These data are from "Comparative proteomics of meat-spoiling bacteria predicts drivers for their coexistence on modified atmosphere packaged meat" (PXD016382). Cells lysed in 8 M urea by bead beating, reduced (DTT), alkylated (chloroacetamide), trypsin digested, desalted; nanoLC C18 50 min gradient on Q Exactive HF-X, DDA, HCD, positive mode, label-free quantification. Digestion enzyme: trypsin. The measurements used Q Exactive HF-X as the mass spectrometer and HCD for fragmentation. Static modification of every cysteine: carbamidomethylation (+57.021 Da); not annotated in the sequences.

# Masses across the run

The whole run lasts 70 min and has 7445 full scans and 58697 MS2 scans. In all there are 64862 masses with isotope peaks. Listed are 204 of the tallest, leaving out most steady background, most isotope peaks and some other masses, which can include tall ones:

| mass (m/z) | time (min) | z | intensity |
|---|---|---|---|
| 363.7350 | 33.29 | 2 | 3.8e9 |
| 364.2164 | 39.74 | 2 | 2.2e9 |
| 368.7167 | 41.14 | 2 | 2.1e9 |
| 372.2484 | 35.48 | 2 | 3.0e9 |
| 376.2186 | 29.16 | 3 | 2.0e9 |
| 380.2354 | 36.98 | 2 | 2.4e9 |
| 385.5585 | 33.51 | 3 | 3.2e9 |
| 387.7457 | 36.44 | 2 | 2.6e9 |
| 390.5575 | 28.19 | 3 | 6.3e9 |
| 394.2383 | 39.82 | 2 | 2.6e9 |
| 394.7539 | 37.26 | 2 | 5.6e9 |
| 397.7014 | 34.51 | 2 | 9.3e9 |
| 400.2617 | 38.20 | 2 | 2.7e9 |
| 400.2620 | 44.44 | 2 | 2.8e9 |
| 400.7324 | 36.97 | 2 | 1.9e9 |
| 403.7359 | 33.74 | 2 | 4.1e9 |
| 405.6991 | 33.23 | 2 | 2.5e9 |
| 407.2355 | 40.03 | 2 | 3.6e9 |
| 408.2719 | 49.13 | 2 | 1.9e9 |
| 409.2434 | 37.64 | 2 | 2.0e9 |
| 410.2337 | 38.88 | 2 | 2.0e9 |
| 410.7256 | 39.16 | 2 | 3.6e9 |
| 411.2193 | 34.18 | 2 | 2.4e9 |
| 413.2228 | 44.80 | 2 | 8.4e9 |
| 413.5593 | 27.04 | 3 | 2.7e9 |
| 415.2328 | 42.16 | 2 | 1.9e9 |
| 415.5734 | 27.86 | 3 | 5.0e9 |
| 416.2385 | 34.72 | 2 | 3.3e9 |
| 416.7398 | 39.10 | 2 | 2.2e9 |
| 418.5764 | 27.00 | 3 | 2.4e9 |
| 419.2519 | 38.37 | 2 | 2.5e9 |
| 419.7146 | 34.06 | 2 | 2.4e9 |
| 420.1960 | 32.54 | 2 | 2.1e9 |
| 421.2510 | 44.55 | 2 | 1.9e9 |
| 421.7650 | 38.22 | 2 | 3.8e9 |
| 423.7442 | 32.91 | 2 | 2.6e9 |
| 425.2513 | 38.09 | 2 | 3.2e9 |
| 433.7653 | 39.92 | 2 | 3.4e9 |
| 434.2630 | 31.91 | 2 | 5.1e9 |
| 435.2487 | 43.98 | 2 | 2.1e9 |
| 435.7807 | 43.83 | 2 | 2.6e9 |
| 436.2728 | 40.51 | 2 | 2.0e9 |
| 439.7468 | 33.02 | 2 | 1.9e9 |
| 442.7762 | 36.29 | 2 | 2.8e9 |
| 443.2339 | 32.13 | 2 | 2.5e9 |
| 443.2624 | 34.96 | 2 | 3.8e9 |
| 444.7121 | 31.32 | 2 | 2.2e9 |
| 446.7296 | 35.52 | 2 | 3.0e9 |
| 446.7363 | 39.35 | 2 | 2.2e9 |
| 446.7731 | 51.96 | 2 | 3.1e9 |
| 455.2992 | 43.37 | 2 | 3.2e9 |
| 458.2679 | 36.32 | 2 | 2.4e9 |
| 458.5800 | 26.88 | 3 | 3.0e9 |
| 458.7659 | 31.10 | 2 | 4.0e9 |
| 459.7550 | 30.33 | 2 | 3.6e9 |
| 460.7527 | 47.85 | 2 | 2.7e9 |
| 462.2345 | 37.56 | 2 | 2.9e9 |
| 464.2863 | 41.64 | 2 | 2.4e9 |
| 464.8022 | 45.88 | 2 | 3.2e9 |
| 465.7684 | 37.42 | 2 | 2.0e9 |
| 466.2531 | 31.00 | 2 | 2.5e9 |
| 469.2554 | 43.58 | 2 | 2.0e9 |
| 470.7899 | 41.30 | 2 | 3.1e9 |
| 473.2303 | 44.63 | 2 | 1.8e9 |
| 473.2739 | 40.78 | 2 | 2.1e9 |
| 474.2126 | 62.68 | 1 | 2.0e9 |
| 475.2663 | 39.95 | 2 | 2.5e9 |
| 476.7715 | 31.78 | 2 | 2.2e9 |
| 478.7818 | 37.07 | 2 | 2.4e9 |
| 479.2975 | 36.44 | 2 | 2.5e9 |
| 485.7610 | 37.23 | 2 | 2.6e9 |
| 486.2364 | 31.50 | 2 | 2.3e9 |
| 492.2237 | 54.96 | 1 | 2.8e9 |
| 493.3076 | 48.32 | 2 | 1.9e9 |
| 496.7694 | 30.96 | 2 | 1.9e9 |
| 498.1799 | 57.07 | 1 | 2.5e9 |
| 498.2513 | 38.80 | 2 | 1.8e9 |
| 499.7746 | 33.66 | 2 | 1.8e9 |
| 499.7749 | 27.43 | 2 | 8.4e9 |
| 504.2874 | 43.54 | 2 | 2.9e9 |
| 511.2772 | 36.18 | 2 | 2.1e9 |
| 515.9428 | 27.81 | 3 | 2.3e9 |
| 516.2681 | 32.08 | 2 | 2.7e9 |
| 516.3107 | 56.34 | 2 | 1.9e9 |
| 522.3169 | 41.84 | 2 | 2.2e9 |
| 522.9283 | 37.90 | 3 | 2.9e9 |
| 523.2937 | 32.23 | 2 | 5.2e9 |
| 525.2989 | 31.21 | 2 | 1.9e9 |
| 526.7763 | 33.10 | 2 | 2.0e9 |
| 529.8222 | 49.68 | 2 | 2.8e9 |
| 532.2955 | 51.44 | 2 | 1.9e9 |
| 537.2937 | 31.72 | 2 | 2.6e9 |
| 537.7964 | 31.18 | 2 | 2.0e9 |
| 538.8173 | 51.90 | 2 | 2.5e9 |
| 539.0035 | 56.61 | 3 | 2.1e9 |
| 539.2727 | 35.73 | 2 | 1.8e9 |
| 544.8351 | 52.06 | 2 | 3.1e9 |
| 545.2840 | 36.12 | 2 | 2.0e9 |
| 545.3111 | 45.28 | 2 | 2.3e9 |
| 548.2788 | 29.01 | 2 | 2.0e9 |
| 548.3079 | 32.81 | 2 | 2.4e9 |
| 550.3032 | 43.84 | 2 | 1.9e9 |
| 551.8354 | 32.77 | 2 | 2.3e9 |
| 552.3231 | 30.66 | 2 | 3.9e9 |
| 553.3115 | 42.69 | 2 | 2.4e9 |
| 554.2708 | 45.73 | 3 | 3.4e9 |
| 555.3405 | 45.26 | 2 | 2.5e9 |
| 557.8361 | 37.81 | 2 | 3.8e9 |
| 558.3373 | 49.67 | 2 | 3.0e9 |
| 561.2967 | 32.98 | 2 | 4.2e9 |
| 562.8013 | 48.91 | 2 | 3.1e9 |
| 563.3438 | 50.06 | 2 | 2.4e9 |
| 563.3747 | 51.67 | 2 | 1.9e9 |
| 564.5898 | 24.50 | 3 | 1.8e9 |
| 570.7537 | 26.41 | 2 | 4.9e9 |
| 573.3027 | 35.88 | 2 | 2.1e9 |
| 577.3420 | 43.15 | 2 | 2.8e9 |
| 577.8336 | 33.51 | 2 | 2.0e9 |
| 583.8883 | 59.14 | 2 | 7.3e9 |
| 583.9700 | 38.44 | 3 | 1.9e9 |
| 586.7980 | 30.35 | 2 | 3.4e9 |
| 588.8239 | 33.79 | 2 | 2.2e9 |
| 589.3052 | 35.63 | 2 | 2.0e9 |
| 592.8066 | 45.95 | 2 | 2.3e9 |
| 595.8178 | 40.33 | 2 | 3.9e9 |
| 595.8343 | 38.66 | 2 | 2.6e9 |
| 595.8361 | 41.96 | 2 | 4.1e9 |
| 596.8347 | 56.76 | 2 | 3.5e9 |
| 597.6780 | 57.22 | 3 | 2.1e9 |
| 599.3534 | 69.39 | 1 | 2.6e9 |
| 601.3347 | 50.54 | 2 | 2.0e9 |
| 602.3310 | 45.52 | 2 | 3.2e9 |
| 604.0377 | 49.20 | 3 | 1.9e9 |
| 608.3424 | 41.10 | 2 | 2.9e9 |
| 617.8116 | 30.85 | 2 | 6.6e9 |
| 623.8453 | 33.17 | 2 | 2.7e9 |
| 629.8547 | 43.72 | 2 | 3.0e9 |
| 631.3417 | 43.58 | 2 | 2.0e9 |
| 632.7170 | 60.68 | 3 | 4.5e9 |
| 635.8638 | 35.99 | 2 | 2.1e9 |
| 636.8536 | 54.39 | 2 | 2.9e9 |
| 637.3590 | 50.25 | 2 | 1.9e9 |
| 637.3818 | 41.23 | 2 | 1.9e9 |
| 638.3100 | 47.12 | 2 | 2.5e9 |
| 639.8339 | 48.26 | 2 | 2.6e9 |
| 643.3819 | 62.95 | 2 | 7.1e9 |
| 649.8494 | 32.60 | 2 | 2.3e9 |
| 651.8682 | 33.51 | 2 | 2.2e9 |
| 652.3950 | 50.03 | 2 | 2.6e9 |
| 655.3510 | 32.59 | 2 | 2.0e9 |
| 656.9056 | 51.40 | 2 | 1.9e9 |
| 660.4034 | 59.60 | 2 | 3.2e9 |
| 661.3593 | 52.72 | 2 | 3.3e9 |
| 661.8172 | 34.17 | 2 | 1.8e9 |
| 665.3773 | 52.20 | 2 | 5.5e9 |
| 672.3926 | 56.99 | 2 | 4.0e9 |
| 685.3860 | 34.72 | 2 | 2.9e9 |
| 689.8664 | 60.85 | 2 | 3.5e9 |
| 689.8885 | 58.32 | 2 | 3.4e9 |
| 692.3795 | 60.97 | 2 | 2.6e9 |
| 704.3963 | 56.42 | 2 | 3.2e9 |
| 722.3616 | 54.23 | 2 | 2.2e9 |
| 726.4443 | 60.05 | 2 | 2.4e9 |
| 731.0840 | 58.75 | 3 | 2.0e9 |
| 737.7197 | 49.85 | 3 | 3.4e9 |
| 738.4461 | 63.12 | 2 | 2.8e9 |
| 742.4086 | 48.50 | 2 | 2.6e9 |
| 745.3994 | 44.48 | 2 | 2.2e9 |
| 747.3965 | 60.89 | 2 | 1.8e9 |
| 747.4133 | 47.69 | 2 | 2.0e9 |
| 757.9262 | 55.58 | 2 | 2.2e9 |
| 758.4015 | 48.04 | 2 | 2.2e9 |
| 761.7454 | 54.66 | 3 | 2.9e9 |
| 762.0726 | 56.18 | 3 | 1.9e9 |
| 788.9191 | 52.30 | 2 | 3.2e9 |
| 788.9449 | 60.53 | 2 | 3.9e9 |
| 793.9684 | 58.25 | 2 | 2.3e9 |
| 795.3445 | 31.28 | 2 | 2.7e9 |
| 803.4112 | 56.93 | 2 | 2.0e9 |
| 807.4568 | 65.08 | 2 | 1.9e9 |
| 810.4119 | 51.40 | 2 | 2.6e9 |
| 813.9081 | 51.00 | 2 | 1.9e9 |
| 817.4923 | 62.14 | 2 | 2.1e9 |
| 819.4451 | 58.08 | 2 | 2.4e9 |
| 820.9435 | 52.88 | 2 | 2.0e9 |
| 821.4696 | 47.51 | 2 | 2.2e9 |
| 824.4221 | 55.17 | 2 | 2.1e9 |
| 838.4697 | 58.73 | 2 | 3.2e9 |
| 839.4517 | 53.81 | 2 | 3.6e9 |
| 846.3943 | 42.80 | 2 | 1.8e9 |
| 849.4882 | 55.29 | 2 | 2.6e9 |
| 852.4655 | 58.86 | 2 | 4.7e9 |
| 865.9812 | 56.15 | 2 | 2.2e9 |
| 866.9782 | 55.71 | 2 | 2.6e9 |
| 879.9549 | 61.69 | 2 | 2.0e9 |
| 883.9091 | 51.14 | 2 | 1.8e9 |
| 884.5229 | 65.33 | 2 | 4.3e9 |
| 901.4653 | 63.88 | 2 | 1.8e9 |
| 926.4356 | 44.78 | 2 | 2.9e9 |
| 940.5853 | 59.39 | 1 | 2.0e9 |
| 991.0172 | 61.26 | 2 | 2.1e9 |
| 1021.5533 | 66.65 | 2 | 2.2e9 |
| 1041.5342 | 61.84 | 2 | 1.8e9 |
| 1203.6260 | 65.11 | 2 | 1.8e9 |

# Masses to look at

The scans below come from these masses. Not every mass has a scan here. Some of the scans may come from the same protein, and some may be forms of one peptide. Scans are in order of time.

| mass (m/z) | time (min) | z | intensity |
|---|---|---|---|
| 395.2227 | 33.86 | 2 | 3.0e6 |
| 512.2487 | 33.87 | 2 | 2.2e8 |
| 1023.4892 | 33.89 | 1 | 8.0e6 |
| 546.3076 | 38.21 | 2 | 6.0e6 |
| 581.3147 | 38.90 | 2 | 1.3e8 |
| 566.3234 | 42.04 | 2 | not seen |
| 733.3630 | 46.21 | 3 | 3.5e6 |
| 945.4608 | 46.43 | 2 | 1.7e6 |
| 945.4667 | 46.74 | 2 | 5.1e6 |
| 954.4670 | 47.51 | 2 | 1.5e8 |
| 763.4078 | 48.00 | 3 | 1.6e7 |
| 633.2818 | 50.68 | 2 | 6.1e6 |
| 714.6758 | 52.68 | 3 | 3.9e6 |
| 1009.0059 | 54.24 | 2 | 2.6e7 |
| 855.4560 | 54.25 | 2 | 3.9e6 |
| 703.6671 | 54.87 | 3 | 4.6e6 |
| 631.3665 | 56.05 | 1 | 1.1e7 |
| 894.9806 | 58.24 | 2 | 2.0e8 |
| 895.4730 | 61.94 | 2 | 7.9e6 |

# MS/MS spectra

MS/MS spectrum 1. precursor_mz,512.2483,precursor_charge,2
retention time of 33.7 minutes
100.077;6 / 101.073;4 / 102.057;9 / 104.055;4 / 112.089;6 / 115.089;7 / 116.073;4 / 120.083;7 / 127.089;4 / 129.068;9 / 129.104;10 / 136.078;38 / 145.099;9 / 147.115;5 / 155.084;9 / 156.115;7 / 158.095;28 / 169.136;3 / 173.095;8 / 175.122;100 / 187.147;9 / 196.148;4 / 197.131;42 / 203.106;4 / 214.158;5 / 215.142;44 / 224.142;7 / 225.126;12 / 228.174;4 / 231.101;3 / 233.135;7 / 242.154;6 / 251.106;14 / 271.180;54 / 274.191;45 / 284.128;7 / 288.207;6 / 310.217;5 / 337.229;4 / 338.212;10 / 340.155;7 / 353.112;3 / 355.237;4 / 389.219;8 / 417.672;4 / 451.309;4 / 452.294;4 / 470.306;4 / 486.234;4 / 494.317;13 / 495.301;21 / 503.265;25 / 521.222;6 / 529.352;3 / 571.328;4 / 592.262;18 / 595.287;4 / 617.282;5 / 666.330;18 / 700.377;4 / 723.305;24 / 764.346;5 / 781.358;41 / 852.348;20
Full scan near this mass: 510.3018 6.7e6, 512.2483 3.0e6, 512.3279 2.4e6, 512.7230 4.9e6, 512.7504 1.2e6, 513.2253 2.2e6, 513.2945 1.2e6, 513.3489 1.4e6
Proposed sequence: EIDYNDVR (confident, 99%)
Fragment assignments: 102.057 -> a1+, 112.089 -> immonium R-NH3, 136.078 -> immonium Y, 158.095 -> y1-NH3+, 175.122 -> y1+, 215.142 -> a2+, 225.126 -> b2-H2O+, 274.191 -> y2+, 340.155 -> b3-H2O+, 389.219 -> y3+, 486.234 -> y4-NH3+, 503.265 -> y4+, 666.330 -> y5+, 781.358 -> y6+

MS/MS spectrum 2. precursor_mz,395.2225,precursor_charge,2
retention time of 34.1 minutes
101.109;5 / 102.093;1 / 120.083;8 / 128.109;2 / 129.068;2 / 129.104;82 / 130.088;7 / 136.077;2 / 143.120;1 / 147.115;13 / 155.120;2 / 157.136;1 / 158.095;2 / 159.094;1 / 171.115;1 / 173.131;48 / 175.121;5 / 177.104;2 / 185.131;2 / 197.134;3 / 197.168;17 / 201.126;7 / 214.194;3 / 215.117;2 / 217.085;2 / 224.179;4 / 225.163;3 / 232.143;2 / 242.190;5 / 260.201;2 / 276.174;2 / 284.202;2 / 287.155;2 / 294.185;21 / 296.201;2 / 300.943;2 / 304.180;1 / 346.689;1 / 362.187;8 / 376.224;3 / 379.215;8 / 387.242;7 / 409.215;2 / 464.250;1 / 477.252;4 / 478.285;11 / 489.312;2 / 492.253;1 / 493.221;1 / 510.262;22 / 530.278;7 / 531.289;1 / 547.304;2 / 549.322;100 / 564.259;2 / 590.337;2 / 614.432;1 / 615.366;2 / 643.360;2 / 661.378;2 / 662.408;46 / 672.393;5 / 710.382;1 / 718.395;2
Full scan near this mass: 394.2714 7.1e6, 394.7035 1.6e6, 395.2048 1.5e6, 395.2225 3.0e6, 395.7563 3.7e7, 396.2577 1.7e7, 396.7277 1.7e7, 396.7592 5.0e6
Proposed sequence: AGAISGWK (probable, 90%)
Fragment assignments: 101.109 -> immonium K, 129.068 -> b2+, 129.104 -> y1-H2O+, 130.088 -> y1-NH3+, 147.115 -> y1+, 159.094 -> immonium W, 287.155 -> y5-NH3++, 477.252 -> y4+, 590.337 -> y5+, 643.360 -> y6-H2O+, 661.378 -> y6+, 718.395 -> y7+
Looks chimeric with: KIAVFGR [z=2] - 175.121 -> y1+, 232.143 -> y2+, 242.190 -> b2+, 379.215 -> y3+, 478.285 -> y4+, 549.322 -> y5+, 662.408 -> y6+

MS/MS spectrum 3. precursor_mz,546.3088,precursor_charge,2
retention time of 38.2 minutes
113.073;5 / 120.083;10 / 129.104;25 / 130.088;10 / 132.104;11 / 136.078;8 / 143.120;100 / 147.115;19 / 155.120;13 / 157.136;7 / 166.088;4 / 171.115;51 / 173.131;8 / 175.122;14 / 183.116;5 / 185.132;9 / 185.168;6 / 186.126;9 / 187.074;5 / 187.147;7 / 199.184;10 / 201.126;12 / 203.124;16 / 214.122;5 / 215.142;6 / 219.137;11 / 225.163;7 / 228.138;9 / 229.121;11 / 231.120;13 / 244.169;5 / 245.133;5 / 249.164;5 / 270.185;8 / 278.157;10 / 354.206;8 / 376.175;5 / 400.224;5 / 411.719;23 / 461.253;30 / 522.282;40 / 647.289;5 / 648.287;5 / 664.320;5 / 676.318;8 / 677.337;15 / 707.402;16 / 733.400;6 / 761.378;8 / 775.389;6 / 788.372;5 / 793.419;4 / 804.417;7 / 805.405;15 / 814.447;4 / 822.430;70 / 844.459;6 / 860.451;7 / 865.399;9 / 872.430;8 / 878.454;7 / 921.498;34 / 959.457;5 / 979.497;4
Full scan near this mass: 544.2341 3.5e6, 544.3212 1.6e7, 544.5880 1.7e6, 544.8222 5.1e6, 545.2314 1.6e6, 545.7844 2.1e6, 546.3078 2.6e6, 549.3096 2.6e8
Proposed sequence: GIVN(+0.98)GKPFMK (confident, 99%)
Fragment assignments: 120.083 -> immonium F, 129.104 -> y1-H2O+, 130.088 -> y1-NH3+, 143.120 -> a2+, 147.115 -> y1+, 171.115 -> b2+, 186.126 -> internal-GK, 245.133 -> internal-PF, 270.185 -> b3+, 278.157 -> y2+, 354.206 -> y6++, 376.175 -> internal-PFM, 400.224 -> internal-VN(+0.98)GK, 411.719 -> y7++, 461.253 -> y8++, 522.282 -> y4+, 707.402 -> y6+, 805.405 -> y7-NH3+, 822.430 -> y7+, 921.498 -> y8+

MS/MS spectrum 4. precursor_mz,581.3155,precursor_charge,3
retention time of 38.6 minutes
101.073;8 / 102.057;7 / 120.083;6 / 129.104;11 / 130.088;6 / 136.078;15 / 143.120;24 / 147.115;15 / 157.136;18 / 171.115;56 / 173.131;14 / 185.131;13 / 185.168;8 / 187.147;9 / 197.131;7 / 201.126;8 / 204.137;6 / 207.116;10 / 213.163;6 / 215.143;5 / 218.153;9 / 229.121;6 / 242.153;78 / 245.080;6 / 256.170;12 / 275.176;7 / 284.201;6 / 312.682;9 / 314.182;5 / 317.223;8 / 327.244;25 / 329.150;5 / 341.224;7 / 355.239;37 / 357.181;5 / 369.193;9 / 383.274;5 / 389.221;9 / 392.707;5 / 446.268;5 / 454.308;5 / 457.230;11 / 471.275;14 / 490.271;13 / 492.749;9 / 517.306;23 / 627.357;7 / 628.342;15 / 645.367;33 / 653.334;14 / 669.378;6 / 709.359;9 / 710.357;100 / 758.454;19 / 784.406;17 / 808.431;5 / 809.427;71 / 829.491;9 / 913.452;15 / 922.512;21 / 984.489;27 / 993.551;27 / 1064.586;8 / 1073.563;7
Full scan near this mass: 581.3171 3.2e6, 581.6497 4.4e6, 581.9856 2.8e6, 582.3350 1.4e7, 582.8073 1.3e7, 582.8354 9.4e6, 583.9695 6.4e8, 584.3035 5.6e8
Proposed sequence: SLRNPTDEAIQAEVAK (confident, 99%)
Fragment assignments: 101.073 -> immonium Q, 102.057 -> immonium E, 129.104 -> y1-H2O+, 130.088 -> y1-NH3+, 147.115 -> y1+, 173.131 -> a2+, 201.126 -> b2+, 218.153 -> y2+, 314.182 -> y6-H2O++, 317.223 -> y3+, 329.150 -> internal-QAE, 392.707 -> b7++, 446.268 -> y4+, 457.230 -> b8++, 471.275 -> b4+, 492.749 -> b9++, 517.306 -> y5+, 627.357 -> y6-H2O+, 628.342 -> y6-NH3+, 645.367 -> y6+, 669.378 -> b6+, 758.454 -> y7+, 784.406 -> b7+, 829.491 -> y8+, 913.452 -> b8+, 984.489 -> b9+, 1073.563 -> y10+

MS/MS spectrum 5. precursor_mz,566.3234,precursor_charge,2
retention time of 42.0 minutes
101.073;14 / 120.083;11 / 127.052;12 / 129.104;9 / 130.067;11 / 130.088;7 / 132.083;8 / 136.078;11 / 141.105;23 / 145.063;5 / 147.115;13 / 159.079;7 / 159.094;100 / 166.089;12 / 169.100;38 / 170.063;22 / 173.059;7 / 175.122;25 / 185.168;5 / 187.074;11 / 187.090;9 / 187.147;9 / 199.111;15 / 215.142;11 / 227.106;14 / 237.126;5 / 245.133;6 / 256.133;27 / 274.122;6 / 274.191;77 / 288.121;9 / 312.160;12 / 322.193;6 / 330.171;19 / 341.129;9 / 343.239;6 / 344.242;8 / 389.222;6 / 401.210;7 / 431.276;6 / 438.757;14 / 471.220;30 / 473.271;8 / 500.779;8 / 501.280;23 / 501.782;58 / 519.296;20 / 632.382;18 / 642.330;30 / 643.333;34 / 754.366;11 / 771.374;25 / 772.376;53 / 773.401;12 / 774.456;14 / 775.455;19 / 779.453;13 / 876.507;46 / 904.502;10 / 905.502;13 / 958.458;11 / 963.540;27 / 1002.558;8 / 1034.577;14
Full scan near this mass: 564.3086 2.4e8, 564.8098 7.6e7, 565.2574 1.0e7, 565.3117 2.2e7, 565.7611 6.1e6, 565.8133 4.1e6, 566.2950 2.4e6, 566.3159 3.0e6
Proposed sequence: PASPFITSGVR (confident, 99%)
Fragment assignments: 120.083 -> immonium F, 141.105 -> a2+, 169.100 -> b2+, 175.122 -> y1+, 256.133 -> b3+, 274.191 -> y2+, 438.757 -> y8++, 473.271 -> y9-H2O++, 501.280 -> y5-H2O+, 519.296 -> y5+, 632.382 -> y6+, 779.453 -> y7+, 876.507 -> y8+, 963.540 -> y9+, 1034.577 -> y10+

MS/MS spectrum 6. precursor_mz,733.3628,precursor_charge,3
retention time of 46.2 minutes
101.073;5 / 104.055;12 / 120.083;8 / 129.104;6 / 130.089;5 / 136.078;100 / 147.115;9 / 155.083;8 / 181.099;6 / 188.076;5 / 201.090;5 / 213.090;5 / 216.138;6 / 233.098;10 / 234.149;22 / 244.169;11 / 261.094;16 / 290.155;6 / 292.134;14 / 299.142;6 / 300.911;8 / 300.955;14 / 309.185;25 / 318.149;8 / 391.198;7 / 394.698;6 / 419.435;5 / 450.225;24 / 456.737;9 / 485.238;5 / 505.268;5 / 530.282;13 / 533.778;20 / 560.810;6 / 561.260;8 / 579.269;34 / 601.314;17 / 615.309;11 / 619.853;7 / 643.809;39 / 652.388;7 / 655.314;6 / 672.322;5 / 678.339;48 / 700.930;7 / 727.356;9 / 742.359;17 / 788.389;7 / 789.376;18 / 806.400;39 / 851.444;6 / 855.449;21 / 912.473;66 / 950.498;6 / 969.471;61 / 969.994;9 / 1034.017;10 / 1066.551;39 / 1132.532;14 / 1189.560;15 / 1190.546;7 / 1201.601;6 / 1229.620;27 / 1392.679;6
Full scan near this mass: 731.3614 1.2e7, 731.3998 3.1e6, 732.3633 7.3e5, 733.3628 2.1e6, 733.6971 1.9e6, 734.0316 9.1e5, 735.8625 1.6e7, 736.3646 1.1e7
Proposed sequence: MELRPDLGPGYYQVESESK (confident, 99%)
Fragment assignments: 101.073 -> immonium Q, 104.055 -> immonium M, 129.104 -> y1-H2O+, 130.089 -> y1-NH3+, 136.078 -> immonium Y, 147.115 -> y1+, 155.083 -> internal-GP, 213.090 -> internal-PD, 216.138 -> y2-H2O+, 233.098 -> a2+, 234.149 -> y2+, 261.094 -> b2+, 292.134 -> internal-YQ, 318.149 -> internal-PGY, 394.698 -> y7-H2O++, 450.225 -> y4+, 456.737 -> b8++, 485.238 -> y8++, 505.268 -> b9++, 530.282 -> b4+, 533.778 -> b10++, 561.260 -> y5-H2O+, 579.269 -> y5+, 615.309 -> b11++, 643.809 -> y11++, 672.322 -> y12++, 678.339 -> y6+, 727.356 -> precursor-H2O+++, 742.359 -> b6+, 788.389 -> y7-H2O+, 789.376 -> y7-NH3+, 806.400 -> y7+, 855.449 -> b7+, 912.473 -> b8+, 969.471 -> y8+, 1034.017 -> y18++, 1066.551 -> b10+, 1132.532 -> y9+, 1189.560 -> y10+, 1229.620 -> b11+, 1392.679 -> b12+

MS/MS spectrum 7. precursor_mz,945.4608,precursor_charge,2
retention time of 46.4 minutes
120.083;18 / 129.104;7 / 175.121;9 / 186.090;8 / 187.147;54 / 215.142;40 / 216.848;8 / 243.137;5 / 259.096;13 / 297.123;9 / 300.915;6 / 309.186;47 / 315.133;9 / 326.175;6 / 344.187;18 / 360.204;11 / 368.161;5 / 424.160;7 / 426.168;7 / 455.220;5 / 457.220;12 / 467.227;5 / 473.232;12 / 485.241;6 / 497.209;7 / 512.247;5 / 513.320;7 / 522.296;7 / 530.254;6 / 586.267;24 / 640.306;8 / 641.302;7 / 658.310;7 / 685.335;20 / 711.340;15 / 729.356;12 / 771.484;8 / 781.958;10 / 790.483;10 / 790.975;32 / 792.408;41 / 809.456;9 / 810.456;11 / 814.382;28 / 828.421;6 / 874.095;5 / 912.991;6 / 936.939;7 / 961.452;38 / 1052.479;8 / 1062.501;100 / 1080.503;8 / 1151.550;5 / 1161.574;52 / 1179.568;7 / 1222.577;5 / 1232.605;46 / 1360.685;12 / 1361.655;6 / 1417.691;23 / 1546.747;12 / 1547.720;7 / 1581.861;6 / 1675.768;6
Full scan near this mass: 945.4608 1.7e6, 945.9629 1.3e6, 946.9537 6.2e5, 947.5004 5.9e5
Proposed sequence: TLEEGQAVTFEVED(-18.01)GQR (probable, 90%)
Fragment assignments: 120.083 -> immonium F, 175.121 -> y1+, 186.090 -> internal-GQ, 187.147 -> a2+, 215.142 -> b2+, 243.137 -> internal-LE, 259.096 -> internal-EE, 297.123 -> internal-EGQ-H2O, 315.133 -> internal-EGQ, 326.175 -> b3-H2O+, 344.187 -> b3+, 360.204 -> y3+, 455.220 -> b4-H2O+, 457.220 -> y4+, 473.232 -> b4+, 512.247 -> b5-H2O+, 530.254 -> b5+, 586.267 -> y5+, 640.306 -> b6-H2O+, 658.310 -> b6+, 685.335 -> y6+, 711.340 -> b7-H2O+, 729.356 -> b7+, 814.382 -> y7+, 828.421 -> b8+, 936.939 -> precursor-NH3++, 961.452 -> y8+, 1062.501 -> y9+, 1161.574 -> y10+, 1232.605 -> y11+, 1417.691 -> y13+, 1546.747 -> y14+, 1675.768 -> y15+

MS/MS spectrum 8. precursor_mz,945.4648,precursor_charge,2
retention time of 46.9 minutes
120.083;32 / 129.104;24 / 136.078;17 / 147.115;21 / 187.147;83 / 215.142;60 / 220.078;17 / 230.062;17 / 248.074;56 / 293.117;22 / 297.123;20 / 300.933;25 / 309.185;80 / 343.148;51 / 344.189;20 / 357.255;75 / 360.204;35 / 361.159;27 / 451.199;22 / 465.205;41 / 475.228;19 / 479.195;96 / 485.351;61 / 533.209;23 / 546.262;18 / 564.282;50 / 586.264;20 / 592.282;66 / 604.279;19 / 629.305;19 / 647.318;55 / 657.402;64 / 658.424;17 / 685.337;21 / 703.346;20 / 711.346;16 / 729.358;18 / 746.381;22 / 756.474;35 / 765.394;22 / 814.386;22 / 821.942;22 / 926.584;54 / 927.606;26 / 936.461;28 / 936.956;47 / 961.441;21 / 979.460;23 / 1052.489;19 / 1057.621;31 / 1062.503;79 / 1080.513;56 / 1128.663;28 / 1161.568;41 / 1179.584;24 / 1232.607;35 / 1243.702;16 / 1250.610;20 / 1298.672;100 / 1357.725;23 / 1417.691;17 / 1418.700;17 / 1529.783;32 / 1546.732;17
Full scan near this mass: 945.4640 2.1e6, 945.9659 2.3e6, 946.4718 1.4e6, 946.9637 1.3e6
Proposed sequence: no reliable match

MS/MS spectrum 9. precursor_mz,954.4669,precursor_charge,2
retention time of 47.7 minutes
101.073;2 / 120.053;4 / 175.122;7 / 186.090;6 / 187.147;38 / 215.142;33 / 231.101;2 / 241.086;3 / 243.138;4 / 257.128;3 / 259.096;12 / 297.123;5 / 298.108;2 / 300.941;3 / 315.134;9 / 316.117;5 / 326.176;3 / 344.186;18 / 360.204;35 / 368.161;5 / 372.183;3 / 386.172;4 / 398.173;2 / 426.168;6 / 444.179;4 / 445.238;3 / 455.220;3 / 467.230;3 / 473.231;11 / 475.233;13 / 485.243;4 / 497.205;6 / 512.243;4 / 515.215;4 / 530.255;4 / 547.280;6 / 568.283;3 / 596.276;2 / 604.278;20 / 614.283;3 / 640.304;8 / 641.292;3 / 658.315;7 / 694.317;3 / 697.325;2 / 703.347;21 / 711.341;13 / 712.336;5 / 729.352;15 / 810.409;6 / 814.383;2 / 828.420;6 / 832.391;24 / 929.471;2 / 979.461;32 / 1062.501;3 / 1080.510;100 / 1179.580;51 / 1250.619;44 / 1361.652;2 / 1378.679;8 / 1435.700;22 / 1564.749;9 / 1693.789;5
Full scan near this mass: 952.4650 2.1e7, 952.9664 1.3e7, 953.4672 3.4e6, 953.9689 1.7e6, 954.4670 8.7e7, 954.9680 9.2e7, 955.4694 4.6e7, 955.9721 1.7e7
Against scan 7, this peptide measures about 18.01 Da heavier. The peaks in common include scan 7's b3+, b4+, b5+, b6+, b7+, b8+, y1+ and y3+. Shifted by that mass: that scan's y4+ to 475.233, y5+ to 604.278, y6+ to 703.347, y7+ to 832.391, y8+ to 979.461.
Proposed sequence: TLEEGQAVTFEVEDGQR (confident, 99%)
Fragment assignments: 101.073 -> immonium Q, 175.122 -> y1+, 186.090 -> internal-GQ, 187.147 -> a2+, 215.142 -> b2+, 231.101 -> internal-EE-CO, 241.086 -> internal-EE-H2O, 243.138 -> internal-LE, 257.128 -> internal-GQA, 259.096 -> internal-EE, 297.123 -> internal-EGQ-H2O, 298.108 -> internal-EEG-H2O, 315.134 -> internal-EGQ, 316.117 -> internal-EEG, 326.176 -> b3-H2O+, 344.186 -> b3+, 360.204 -> y3+, 372.183 -> internal-LEE, 386.172 -> internal-EGQA, 444.179 -> internal-EEGQ, 445.238 -> a4+, 455.220 -> b4-H2O+, 473.231 -> b4+, 475.233 -> y4+, 512.243 -> b5-H2O+, 530.255 -> b5+, 604.278 -> y5+, 640.304 -> b6-H2O+, 641.292 -> b6-NH3+, 658.315 -> b6+, 703.347 -> y6+, 711.341 -> b7-H2O+, 729.352 -> b7+, 810.409 -> b8-H2O+, 814.383 -> y7-H2O+, 828.420 -> b8+, 832.391 -> y7+, 929.471 -> b9+, 979.461 -> y8+, 1062.501 -> y9-H2O+, 1080.510 -> y9+, 1179.580 -> y10+, 1250.619 -> y11+, 1361.652 -> y12-NH3+, 1378.679 -> y12+, 1435.700 -> y13+, 1564.749 -> y14+, 1693.789 -> y15+

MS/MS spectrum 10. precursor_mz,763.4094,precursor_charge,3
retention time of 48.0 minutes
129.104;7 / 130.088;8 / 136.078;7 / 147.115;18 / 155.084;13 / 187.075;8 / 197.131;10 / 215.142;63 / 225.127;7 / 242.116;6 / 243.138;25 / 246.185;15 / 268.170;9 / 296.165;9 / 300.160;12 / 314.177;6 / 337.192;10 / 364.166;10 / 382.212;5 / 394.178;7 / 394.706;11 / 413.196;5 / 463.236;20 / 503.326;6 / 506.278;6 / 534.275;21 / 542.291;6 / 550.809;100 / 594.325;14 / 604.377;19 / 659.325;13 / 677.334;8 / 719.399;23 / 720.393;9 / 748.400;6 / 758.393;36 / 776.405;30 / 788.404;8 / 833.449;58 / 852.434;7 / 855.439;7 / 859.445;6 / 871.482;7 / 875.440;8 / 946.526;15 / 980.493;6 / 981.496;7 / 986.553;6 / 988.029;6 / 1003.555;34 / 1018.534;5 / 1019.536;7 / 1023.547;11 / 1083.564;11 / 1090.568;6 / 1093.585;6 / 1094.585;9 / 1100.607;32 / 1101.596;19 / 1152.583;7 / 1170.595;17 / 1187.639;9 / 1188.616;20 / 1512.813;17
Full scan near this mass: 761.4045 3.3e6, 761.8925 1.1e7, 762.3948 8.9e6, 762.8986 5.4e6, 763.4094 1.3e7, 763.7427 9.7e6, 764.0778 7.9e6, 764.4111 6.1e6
Proposed sequence: EIAPEHVPLDSPGLNDTSGIVK (confident, 99%)
Fragment assignments: 129.104 -> y1-H2O+, 130.088 -> y1-NH3+, 147.115 -> y1+, 155.084 -> internal-PG, 197.131 -> internal-VP, 215.142 -> a2+, 225.127 -> b2-H2O+, 242.116 -> internal-SPG, 243.138 -> b2+, 246.185 -> y2+, 268.170 -> internal-PGL, 296.165 -> b3-H2O+, 314.177 -> b3+, 364.166 -> internal-PEH, 382.212 -> internal-PGLN, 463.236 -> internal-PEHV, 503.326 -> y5+, 542.291 -> y11-NH3++, 550.809 -> y11++, 594.325 -> y12++, 604.377 -> y6+, 659.325 -> b6-H2O+, 677.334 -> b6+, 719.399 -> y7+, 720.393 -> y21+++, 748.400 -> y15-NH3++, 758.393 -> b7-H2O+, 776.405 -> b7+, 833.449 -> y8+, 946.526 -> y9+, 986.553 -> b9+, 988.029 -> y19++, 1003.555 -> y10+, 1023.547 -> y20++, 1083.564 -> b10-H2O+, 1100.607 -> y11+, 1170.595 -> b11-H2O+, 1187.639 -> y12+, 1188.616 -> b11+, 1512.813 -> y15+

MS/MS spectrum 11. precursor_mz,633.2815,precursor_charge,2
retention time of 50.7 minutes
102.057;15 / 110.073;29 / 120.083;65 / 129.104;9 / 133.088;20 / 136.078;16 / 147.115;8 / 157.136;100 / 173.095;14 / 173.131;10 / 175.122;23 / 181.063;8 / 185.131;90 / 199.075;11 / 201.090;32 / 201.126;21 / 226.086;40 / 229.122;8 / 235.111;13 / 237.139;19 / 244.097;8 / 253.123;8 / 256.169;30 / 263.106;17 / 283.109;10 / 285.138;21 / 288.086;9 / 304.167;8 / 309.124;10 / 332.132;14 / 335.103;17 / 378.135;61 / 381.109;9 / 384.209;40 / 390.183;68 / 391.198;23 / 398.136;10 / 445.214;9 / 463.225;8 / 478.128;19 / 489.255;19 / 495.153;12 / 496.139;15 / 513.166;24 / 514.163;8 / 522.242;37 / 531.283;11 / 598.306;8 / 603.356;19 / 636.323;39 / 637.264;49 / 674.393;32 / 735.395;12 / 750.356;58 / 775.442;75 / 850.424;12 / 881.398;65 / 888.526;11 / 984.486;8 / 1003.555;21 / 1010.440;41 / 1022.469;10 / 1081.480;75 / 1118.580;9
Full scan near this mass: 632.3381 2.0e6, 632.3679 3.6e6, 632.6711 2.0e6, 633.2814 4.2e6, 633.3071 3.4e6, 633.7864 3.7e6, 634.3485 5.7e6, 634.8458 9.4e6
Proposed sequence: ENGDDVFVHFS (confident, 99%)
Fragment assignments: 102.057 -> a1+, 110.073 -> immonium H, 120.083 -> immonium F, 226.086 -> b2-H2O+, 235.111 -> y2-H2O+, 244.097 -> b2+, 253.123 -> y2+, 283.109 -> b3-H2O+, 288.086 -> internal-GDD, 384.209 -> internal-FVH, 390.183 -> y3+, 398.136 -> b4-H2O+, 489.255 -> y4+, 513.166 -> b5-H2O+, 531.283 -> internal-FVHF, 636.323 -> y5+, 735.395 -> y6+, 850.424 -> y7+, 1022.469 -> y9+

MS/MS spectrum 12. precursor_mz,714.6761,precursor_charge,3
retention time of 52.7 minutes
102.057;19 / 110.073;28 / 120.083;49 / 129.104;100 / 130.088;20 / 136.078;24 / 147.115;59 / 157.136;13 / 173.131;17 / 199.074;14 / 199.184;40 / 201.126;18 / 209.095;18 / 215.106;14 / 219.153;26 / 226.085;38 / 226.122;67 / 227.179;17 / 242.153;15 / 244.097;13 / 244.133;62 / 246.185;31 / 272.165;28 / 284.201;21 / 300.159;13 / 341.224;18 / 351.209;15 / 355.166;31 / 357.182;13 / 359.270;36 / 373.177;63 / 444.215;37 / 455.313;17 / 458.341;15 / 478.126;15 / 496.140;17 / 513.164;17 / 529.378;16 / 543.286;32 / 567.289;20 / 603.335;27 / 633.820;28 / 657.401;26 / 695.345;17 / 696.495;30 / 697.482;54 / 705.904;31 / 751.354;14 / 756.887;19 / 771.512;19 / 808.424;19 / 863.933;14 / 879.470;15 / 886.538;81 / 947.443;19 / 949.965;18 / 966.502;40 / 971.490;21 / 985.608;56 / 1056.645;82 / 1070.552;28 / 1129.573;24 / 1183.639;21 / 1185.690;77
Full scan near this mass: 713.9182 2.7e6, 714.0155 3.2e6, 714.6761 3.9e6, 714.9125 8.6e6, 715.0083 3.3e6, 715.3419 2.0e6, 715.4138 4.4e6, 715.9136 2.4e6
Proposed sequence: ENGDDVFVH(+15.99)FSAIQSEGFK (possible, 55%); or none of these (possible, 45%)
Fragment assignments: 102.057 -> a1+, 110.073 -> immonium H, 120.083 -> immonium F, 129.104 -> y1-H2O+, 130.088 -> y1-NH3+, 147.115 -> y1+, 226.085 -> b2-H2O+, 244.097 -> b2+, 272.165 -> internal-SAI, 351.209 -> y3+, 513.164 -> b5-H2O+, 567.289 -> y5+, 633.820 -> y11++, 695.345 -> y6+, 756.887 -> y13++, 808.424 -> y7+, 863.933 -> y15++, 879.470 -> y8+, 949.965 -> y17++, 966.502 -> y9+

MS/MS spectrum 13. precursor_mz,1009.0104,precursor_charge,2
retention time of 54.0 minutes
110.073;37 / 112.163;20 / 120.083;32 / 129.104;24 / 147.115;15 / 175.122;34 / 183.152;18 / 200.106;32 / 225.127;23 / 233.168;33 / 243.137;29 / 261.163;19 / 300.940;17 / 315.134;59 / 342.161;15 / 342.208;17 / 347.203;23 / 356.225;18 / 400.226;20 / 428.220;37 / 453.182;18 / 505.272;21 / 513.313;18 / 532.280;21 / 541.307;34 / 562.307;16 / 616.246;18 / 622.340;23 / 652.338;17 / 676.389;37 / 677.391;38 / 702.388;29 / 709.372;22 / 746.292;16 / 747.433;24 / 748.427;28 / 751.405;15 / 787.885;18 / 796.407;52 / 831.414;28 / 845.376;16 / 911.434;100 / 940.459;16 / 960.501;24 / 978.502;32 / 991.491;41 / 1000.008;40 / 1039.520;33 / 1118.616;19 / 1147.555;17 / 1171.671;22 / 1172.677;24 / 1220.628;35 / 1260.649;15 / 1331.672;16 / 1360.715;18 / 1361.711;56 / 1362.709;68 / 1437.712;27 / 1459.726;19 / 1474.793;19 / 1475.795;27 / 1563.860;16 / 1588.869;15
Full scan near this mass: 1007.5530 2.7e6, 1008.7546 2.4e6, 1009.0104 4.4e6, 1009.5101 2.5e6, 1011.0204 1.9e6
Proposed sequence: (+42.01)-SILSHSDSAVFEGIQQEK (confident, 99%)
Fragment assignments: 110.073 -> immonium H, 120.083 -> immonium F, 129.104 -> y1-H2O+, 147.115 -> y1+, 225.127 -> b2-H2O+, 243.137 -> b2+, 356.225 -> b3+, 428.220 -> internal-EGIQ, 532.280 -> y4+, 562.307 -> b5-H2O+, 702.388 -> y6+, 787.885 -> y14++, 960.501 -> y8-H2O+, 978.502 -> y8+, 1000.008 -> precursor-H2O++, 1039.520 -> b10+, 1437.712 -> y13+
Looks chimeric with: FITLSNHFPYPISEEDATIKPATSGDSTVDSSFQTAR [z=4] - 175.122 -> y1+, 261.163 -> b2+, 622.340 -> y5+, 709.372 -> y6+, 796.407 -> y7+, 911.434 -> y8+, 1220.628 -> b10+

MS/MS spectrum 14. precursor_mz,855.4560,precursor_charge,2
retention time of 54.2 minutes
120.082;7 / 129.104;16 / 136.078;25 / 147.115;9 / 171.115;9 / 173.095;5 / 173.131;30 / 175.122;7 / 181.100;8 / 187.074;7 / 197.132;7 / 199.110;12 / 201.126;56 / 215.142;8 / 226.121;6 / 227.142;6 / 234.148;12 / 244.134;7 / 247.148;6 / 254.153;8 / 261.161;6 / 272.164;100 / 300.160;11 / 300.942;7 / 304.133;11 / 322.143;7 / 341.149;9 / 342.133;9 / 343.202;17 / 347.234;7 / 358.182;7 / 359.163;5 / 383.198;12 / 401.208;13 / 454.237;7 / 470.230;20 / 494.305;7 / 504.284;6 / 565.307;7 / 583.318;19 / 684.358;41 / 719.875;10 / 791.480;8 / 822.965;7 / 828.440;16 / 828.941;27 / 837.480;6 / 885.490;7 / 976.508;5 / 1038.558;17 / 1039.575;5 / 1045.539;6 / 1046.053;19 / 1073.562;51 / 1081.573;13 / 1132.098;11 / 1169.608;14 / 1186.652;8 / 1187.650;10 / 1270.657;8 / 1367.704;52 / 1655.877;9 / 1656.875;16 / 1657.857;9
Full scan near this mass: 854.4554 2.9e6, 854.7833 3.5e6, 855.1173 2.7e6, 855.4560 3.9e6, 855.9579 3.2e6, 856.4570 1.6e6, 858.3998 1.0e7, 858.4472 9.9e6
Proposed sequence: SLAAPTMSNTELFLSK (confident, 99%)
Fragment assignments: 120.082 -> immonium F, 129.104 -> y1-H2O+, 147.115 -> y1+, 171.115 -> internal-PT-CO, 173.131 -> a2+, 181.100 -> internal-PT-H2O, 199.110 -> internal-PT, 201.126 -> b2+, 234.148 -> y2+, 254.153 -> b3-H2O+, 261.161 -> internal-LF, 272.164 -> b3+, 343.202 -> b4+, 347.234 -> y3+, 494.305 -> y4+, 684.358 -> y12++, 719.875 -> y13++, 837.480 -> y7+, 1038.558 -> y9+, 1169.608 -> y10+, 1270.657 -> y11+, 1367.704 -> y12+

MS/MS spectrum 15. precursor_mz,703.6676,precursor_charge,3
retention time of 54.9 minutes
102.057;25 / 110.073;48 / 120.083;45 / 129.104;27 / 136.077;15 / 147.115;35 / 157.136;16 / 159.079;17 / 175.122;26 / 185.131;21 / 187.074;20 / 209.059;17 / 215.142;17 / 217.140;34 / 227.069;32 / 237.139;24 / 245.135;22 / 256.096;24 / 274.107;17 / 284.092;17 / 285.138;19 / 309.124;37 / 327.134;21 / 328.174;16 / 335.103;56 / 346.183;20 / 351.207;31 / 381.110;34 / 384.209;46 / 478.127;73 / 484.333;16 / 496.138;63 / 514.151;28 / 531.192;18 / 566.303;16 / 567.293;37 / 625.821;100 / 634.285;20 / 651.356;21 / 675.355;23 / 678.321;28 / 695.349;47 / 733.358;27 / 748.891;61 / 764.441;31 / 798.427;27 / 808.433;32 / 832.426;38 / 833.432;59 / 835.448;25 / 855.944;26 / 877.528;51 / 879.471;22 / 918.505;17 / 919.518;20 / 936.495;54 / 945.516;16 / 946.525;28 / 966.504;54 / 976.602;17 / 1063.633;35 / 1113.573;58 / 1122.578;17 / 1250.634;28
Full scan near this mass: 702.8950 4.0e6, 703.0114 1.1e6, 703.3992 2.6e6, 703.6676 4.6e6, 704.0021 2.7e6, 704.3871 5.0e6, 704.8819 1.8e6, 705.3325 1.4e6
Proposed sequence: EN(-17.03)GDDVFVHFSAIQSEGFK (likely, 75%); or none of these (unlikely, 25%)
Fragment assignments: 102.057 -> a1+, 110.073 -> immonium H, 120.083 -> immonium F, 129.104 -> y1-H2O+, 147.115 -> y1+, 157.136 -> internal-AI-CO, 159.079 -> internal-SA, 185.131 -> internal-AI, 187.074 -> internal-EG, 209.059 -> b2-H2O+, 227.069 -> b2+, 237.139 -> internal-VH, 256.096 -> a3+, 274.107 -> internal-SEG, 284.092 -> b3+, 285.138 -> internal-HF, 351.207 -> y3+, 381.110 -> b4-H2O+, 384.209 -> internal-FVH, 496.138 -> b5-H2O+, 514.151 -> b5+, 625.821 -> y11++, 675.355 -> y12++, 678.321 -> y6-NH3+, 695.349 -> y6+, 748.891 -> y13++, 798.427 -> y14++, 808.433 -> y7+, 855.944 -> y15++, 879.471 -> y8+, 966.504 -> y9+, 1113.573 -> y10+, 1250.634 -> y11+

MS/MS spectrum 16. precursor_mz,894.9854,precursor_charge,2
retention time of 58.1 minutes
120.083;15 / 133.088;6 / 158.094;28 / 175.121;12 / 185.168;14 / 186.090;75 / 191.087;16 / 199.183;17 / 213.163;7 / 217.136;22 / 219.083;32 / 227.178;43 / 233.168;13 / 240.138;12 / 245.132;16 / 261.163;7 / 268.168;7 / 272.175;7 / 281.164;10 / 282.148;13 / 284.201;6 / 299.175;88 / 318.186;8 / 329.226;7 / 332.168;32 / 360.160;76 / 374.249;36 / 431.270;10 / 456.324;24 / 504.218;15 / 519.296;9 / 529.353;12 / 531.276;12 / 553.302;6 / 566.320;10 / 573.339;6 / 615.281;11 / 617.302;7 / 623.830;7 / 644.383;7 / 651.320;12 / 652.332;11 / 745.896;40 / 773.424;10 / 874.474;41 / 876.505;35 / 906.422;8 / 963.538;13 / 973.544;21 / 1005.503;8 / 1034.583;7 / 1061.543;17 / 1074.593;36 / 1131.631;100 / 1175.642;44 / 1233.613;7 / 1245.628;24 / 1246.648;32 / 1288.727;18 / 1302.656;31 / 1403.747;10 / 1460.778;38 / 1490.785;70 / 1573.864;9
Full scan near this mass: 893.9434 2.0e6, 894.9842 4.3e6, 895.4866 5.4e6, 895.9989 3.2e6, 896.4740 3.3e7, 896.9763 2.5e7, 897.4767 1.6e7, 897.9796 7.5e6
Relative to scan 5, the neutral mass is about 657.32 Da heavier. Recurring here: that scan's y1+, y5+, y8+, y9+ and y10+.
Proposed sequence: NAIPFDPASPFITSGVR (confident, 99%)
Fragment assignments: 120.083 -> immonium F, 158.094 -> a2+, 175.121 -> y1+, 186.090 -> b2+, 217.136 -> internal-PF-CO, 233.168 -> internal-FI-CO, 245.132 -> internal-PF, 261.163 -> internal-FI, 281.164 -> b3-H2O+, 282.148 -> b3-NH3+, 299.175 -> b3+, 332.168 -> internal-SPF, 360.160 -> internal-PFD, 519.296 -> y5+, 566.320 -> y11++, 615.281 -> internal-PFDPAS, 623.830 -> y12++, 745.896 -> y14++, 876.505 -> y8+, 963.538 -> y9+, 1034.583 -> y10+, 1131.631 -> y11+, 1246.648 -> y12+, 1490.785 -> y14+

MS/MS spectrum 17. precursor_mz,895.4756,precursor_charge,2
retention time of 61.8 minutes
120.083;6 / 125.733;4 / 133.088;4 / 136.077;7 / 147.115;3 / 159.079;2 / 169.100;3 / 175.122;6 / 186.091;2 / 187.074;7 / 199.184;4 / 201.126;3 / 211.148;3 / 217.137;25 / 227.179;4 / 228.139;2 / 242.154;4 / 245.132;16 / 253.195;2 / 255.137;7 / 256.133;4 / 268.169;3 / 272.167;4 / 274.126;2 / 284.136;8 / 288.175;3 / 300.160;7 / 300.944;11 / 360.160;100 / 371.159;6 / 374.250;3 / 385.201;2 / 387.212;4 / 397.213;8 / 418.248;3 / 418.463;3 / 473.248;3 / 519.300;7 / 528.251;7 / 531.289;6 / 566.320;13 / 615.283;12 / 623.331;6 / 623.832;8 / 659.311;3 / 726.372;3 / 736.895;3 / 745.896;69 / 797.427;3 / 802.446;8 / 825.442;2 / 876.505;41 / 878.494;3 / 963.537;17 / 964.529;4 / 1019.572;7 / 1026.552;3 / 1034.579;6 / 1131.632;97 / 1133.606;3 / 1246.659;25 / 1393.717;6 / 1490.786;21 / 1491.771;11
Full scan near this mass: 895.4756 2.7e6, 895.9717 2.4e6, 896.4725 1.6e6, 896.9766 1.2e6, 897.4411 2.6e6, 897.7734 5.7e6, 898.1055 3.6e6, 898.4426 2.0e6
Relative to scan 16, this peptide measures about 0.98 Da heavier. The peaks in common include that scan's y9+, y10+, y11+, y11++, y12+, y12++, y14+ and y14++. Shifted by that mass: that scan's b2+ to 187.074, b3+ to 300.160.
Proposed sequence: N(+0.98)AIPFDPASPFITSGVR (confident, 98%)
Fragment assignments: 120.083 -> immonium F, 159.079 -> a2+, 169.100 -> internal-PA, 175.122 -> y1+, 187.074 -> b2+, 211.148 -> internal-IP, 217.137 -> internal-PF-CO, 245.132 -> internal-PF, 256.133 -> internal-PAS, 272.167 -> a3+, 300.160 -> b3+, 360.160 -> internal-PFD, 371.159 -> internal-DPAS, 397.213 -> b4+, 418.248 -> y4+, 473.248 -> internal-IPFD, 519.300 -> y5+, 528.251 -> internal-PFDPA, 566.320 -> y11++, 615.283 -> internal-PFDPAS, 623.832 -> y12++, 659.311 -> b6+, 736.895 -> y14-H2O++, 745.896 -> y14++, 802.446 -> y15++, 876.505 -> y8+, 963.537 -> y9+, 1034.579 -> y10+, 1131.632 -> y11+, 1246.659 -> y12+, 1490.786 -> y14+

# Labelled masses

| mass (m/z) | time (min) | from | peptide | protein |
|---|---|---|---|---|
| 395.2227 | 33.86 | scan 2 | AGAISGWK | Mannosyl-glycoprotein endo-beta-N-acetylglucosamidase-like domain-containing protein (A0A291C1A9) |
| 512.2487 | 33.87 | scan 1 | EIDYNDVR | glyA |
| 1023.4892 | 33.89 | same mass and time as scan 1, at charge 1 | EIDYNDVR | glyA |
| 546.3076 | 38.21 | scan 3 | GIVN(+0.98)GKPFMK | Uncharacterized protein (A0A1D2KNQ8) |
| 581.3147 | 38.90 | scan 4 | SLRNPTDEAIQAEVAK | glyA |
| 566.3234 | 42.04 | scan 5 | PASPFITSGVR | glyA |
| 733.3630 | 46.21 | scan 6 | MELRPDLGPGYYQVESESK | Mannosyl-glycoprotein endo-beta-N-acetylglucosamidase-like domain-containing protein (A0A291C1A9) |
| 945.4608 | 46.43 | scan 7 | TLEEGQAVTFEVED(-18.01)GQR | cspC |
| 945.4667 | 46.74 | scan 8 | unknown | - |
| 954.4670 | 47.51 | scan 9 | TLEEGQAVTFEVEDGQR | cspC |
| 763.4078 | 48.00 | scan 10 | EIAPEHVPLDSPGLNDTSGIVK | folK |
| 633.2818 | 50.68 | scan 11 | ENGDDVFVHFS | cspC |
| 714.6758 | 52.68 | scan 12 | ENGDDVFVH(+15.99)FSAIQSEGFK (uncertain) | cspC, if the peptide is right |
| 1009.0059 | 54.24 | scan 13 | (+42.01)-SILSHSDSAVFEGIQQEK | glyA |
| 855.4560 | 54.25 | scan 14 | SLAAPTMSNTELFLSK | Mannosyl-glycoprotein endo-beta-N-acetylglucosamidase-like domain-containing protein (A0A291C1A9) |
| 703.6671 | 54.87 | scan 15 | EN(-17.03)GDDVFVHFSAIQSEGFK (uncertain) | cspC, if the peptide is right |
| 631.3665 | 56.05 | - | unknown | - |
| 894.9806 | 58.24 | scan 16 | NAIPFDPASPFITSGVR | glyA |
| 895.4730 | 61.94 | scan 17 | N(+0.98)AIPFDPASPFITSGVR | glyA |

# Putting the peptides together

- Scans 1, 4, 5, 13, 16 and 17: 5 peptides of Serine hydroxymethyltransferase (glyA, A0A1D2KDI9). These scans cover residues 2-19, 149-156, 341-357 and 383-398 of its 411 residues.
- Scans 2, 6 and 14: 3 peptides of Mannosyl-glycoprotein endo-beta-N-acetylglucosamidase-like domain-containing protein (CNY62_04710, A0A291C1A9). These scans cover residues 1-19, 25-40 and 43-50 of its 256 residues.
- Scans 7, 9 and 11: 2 peptides of Cold-shock protein (cspC, A0A1D2L855). These scans cover residues 21-31 and 40-56 of its 66 residues. Scans 12 and 15 may belong here too.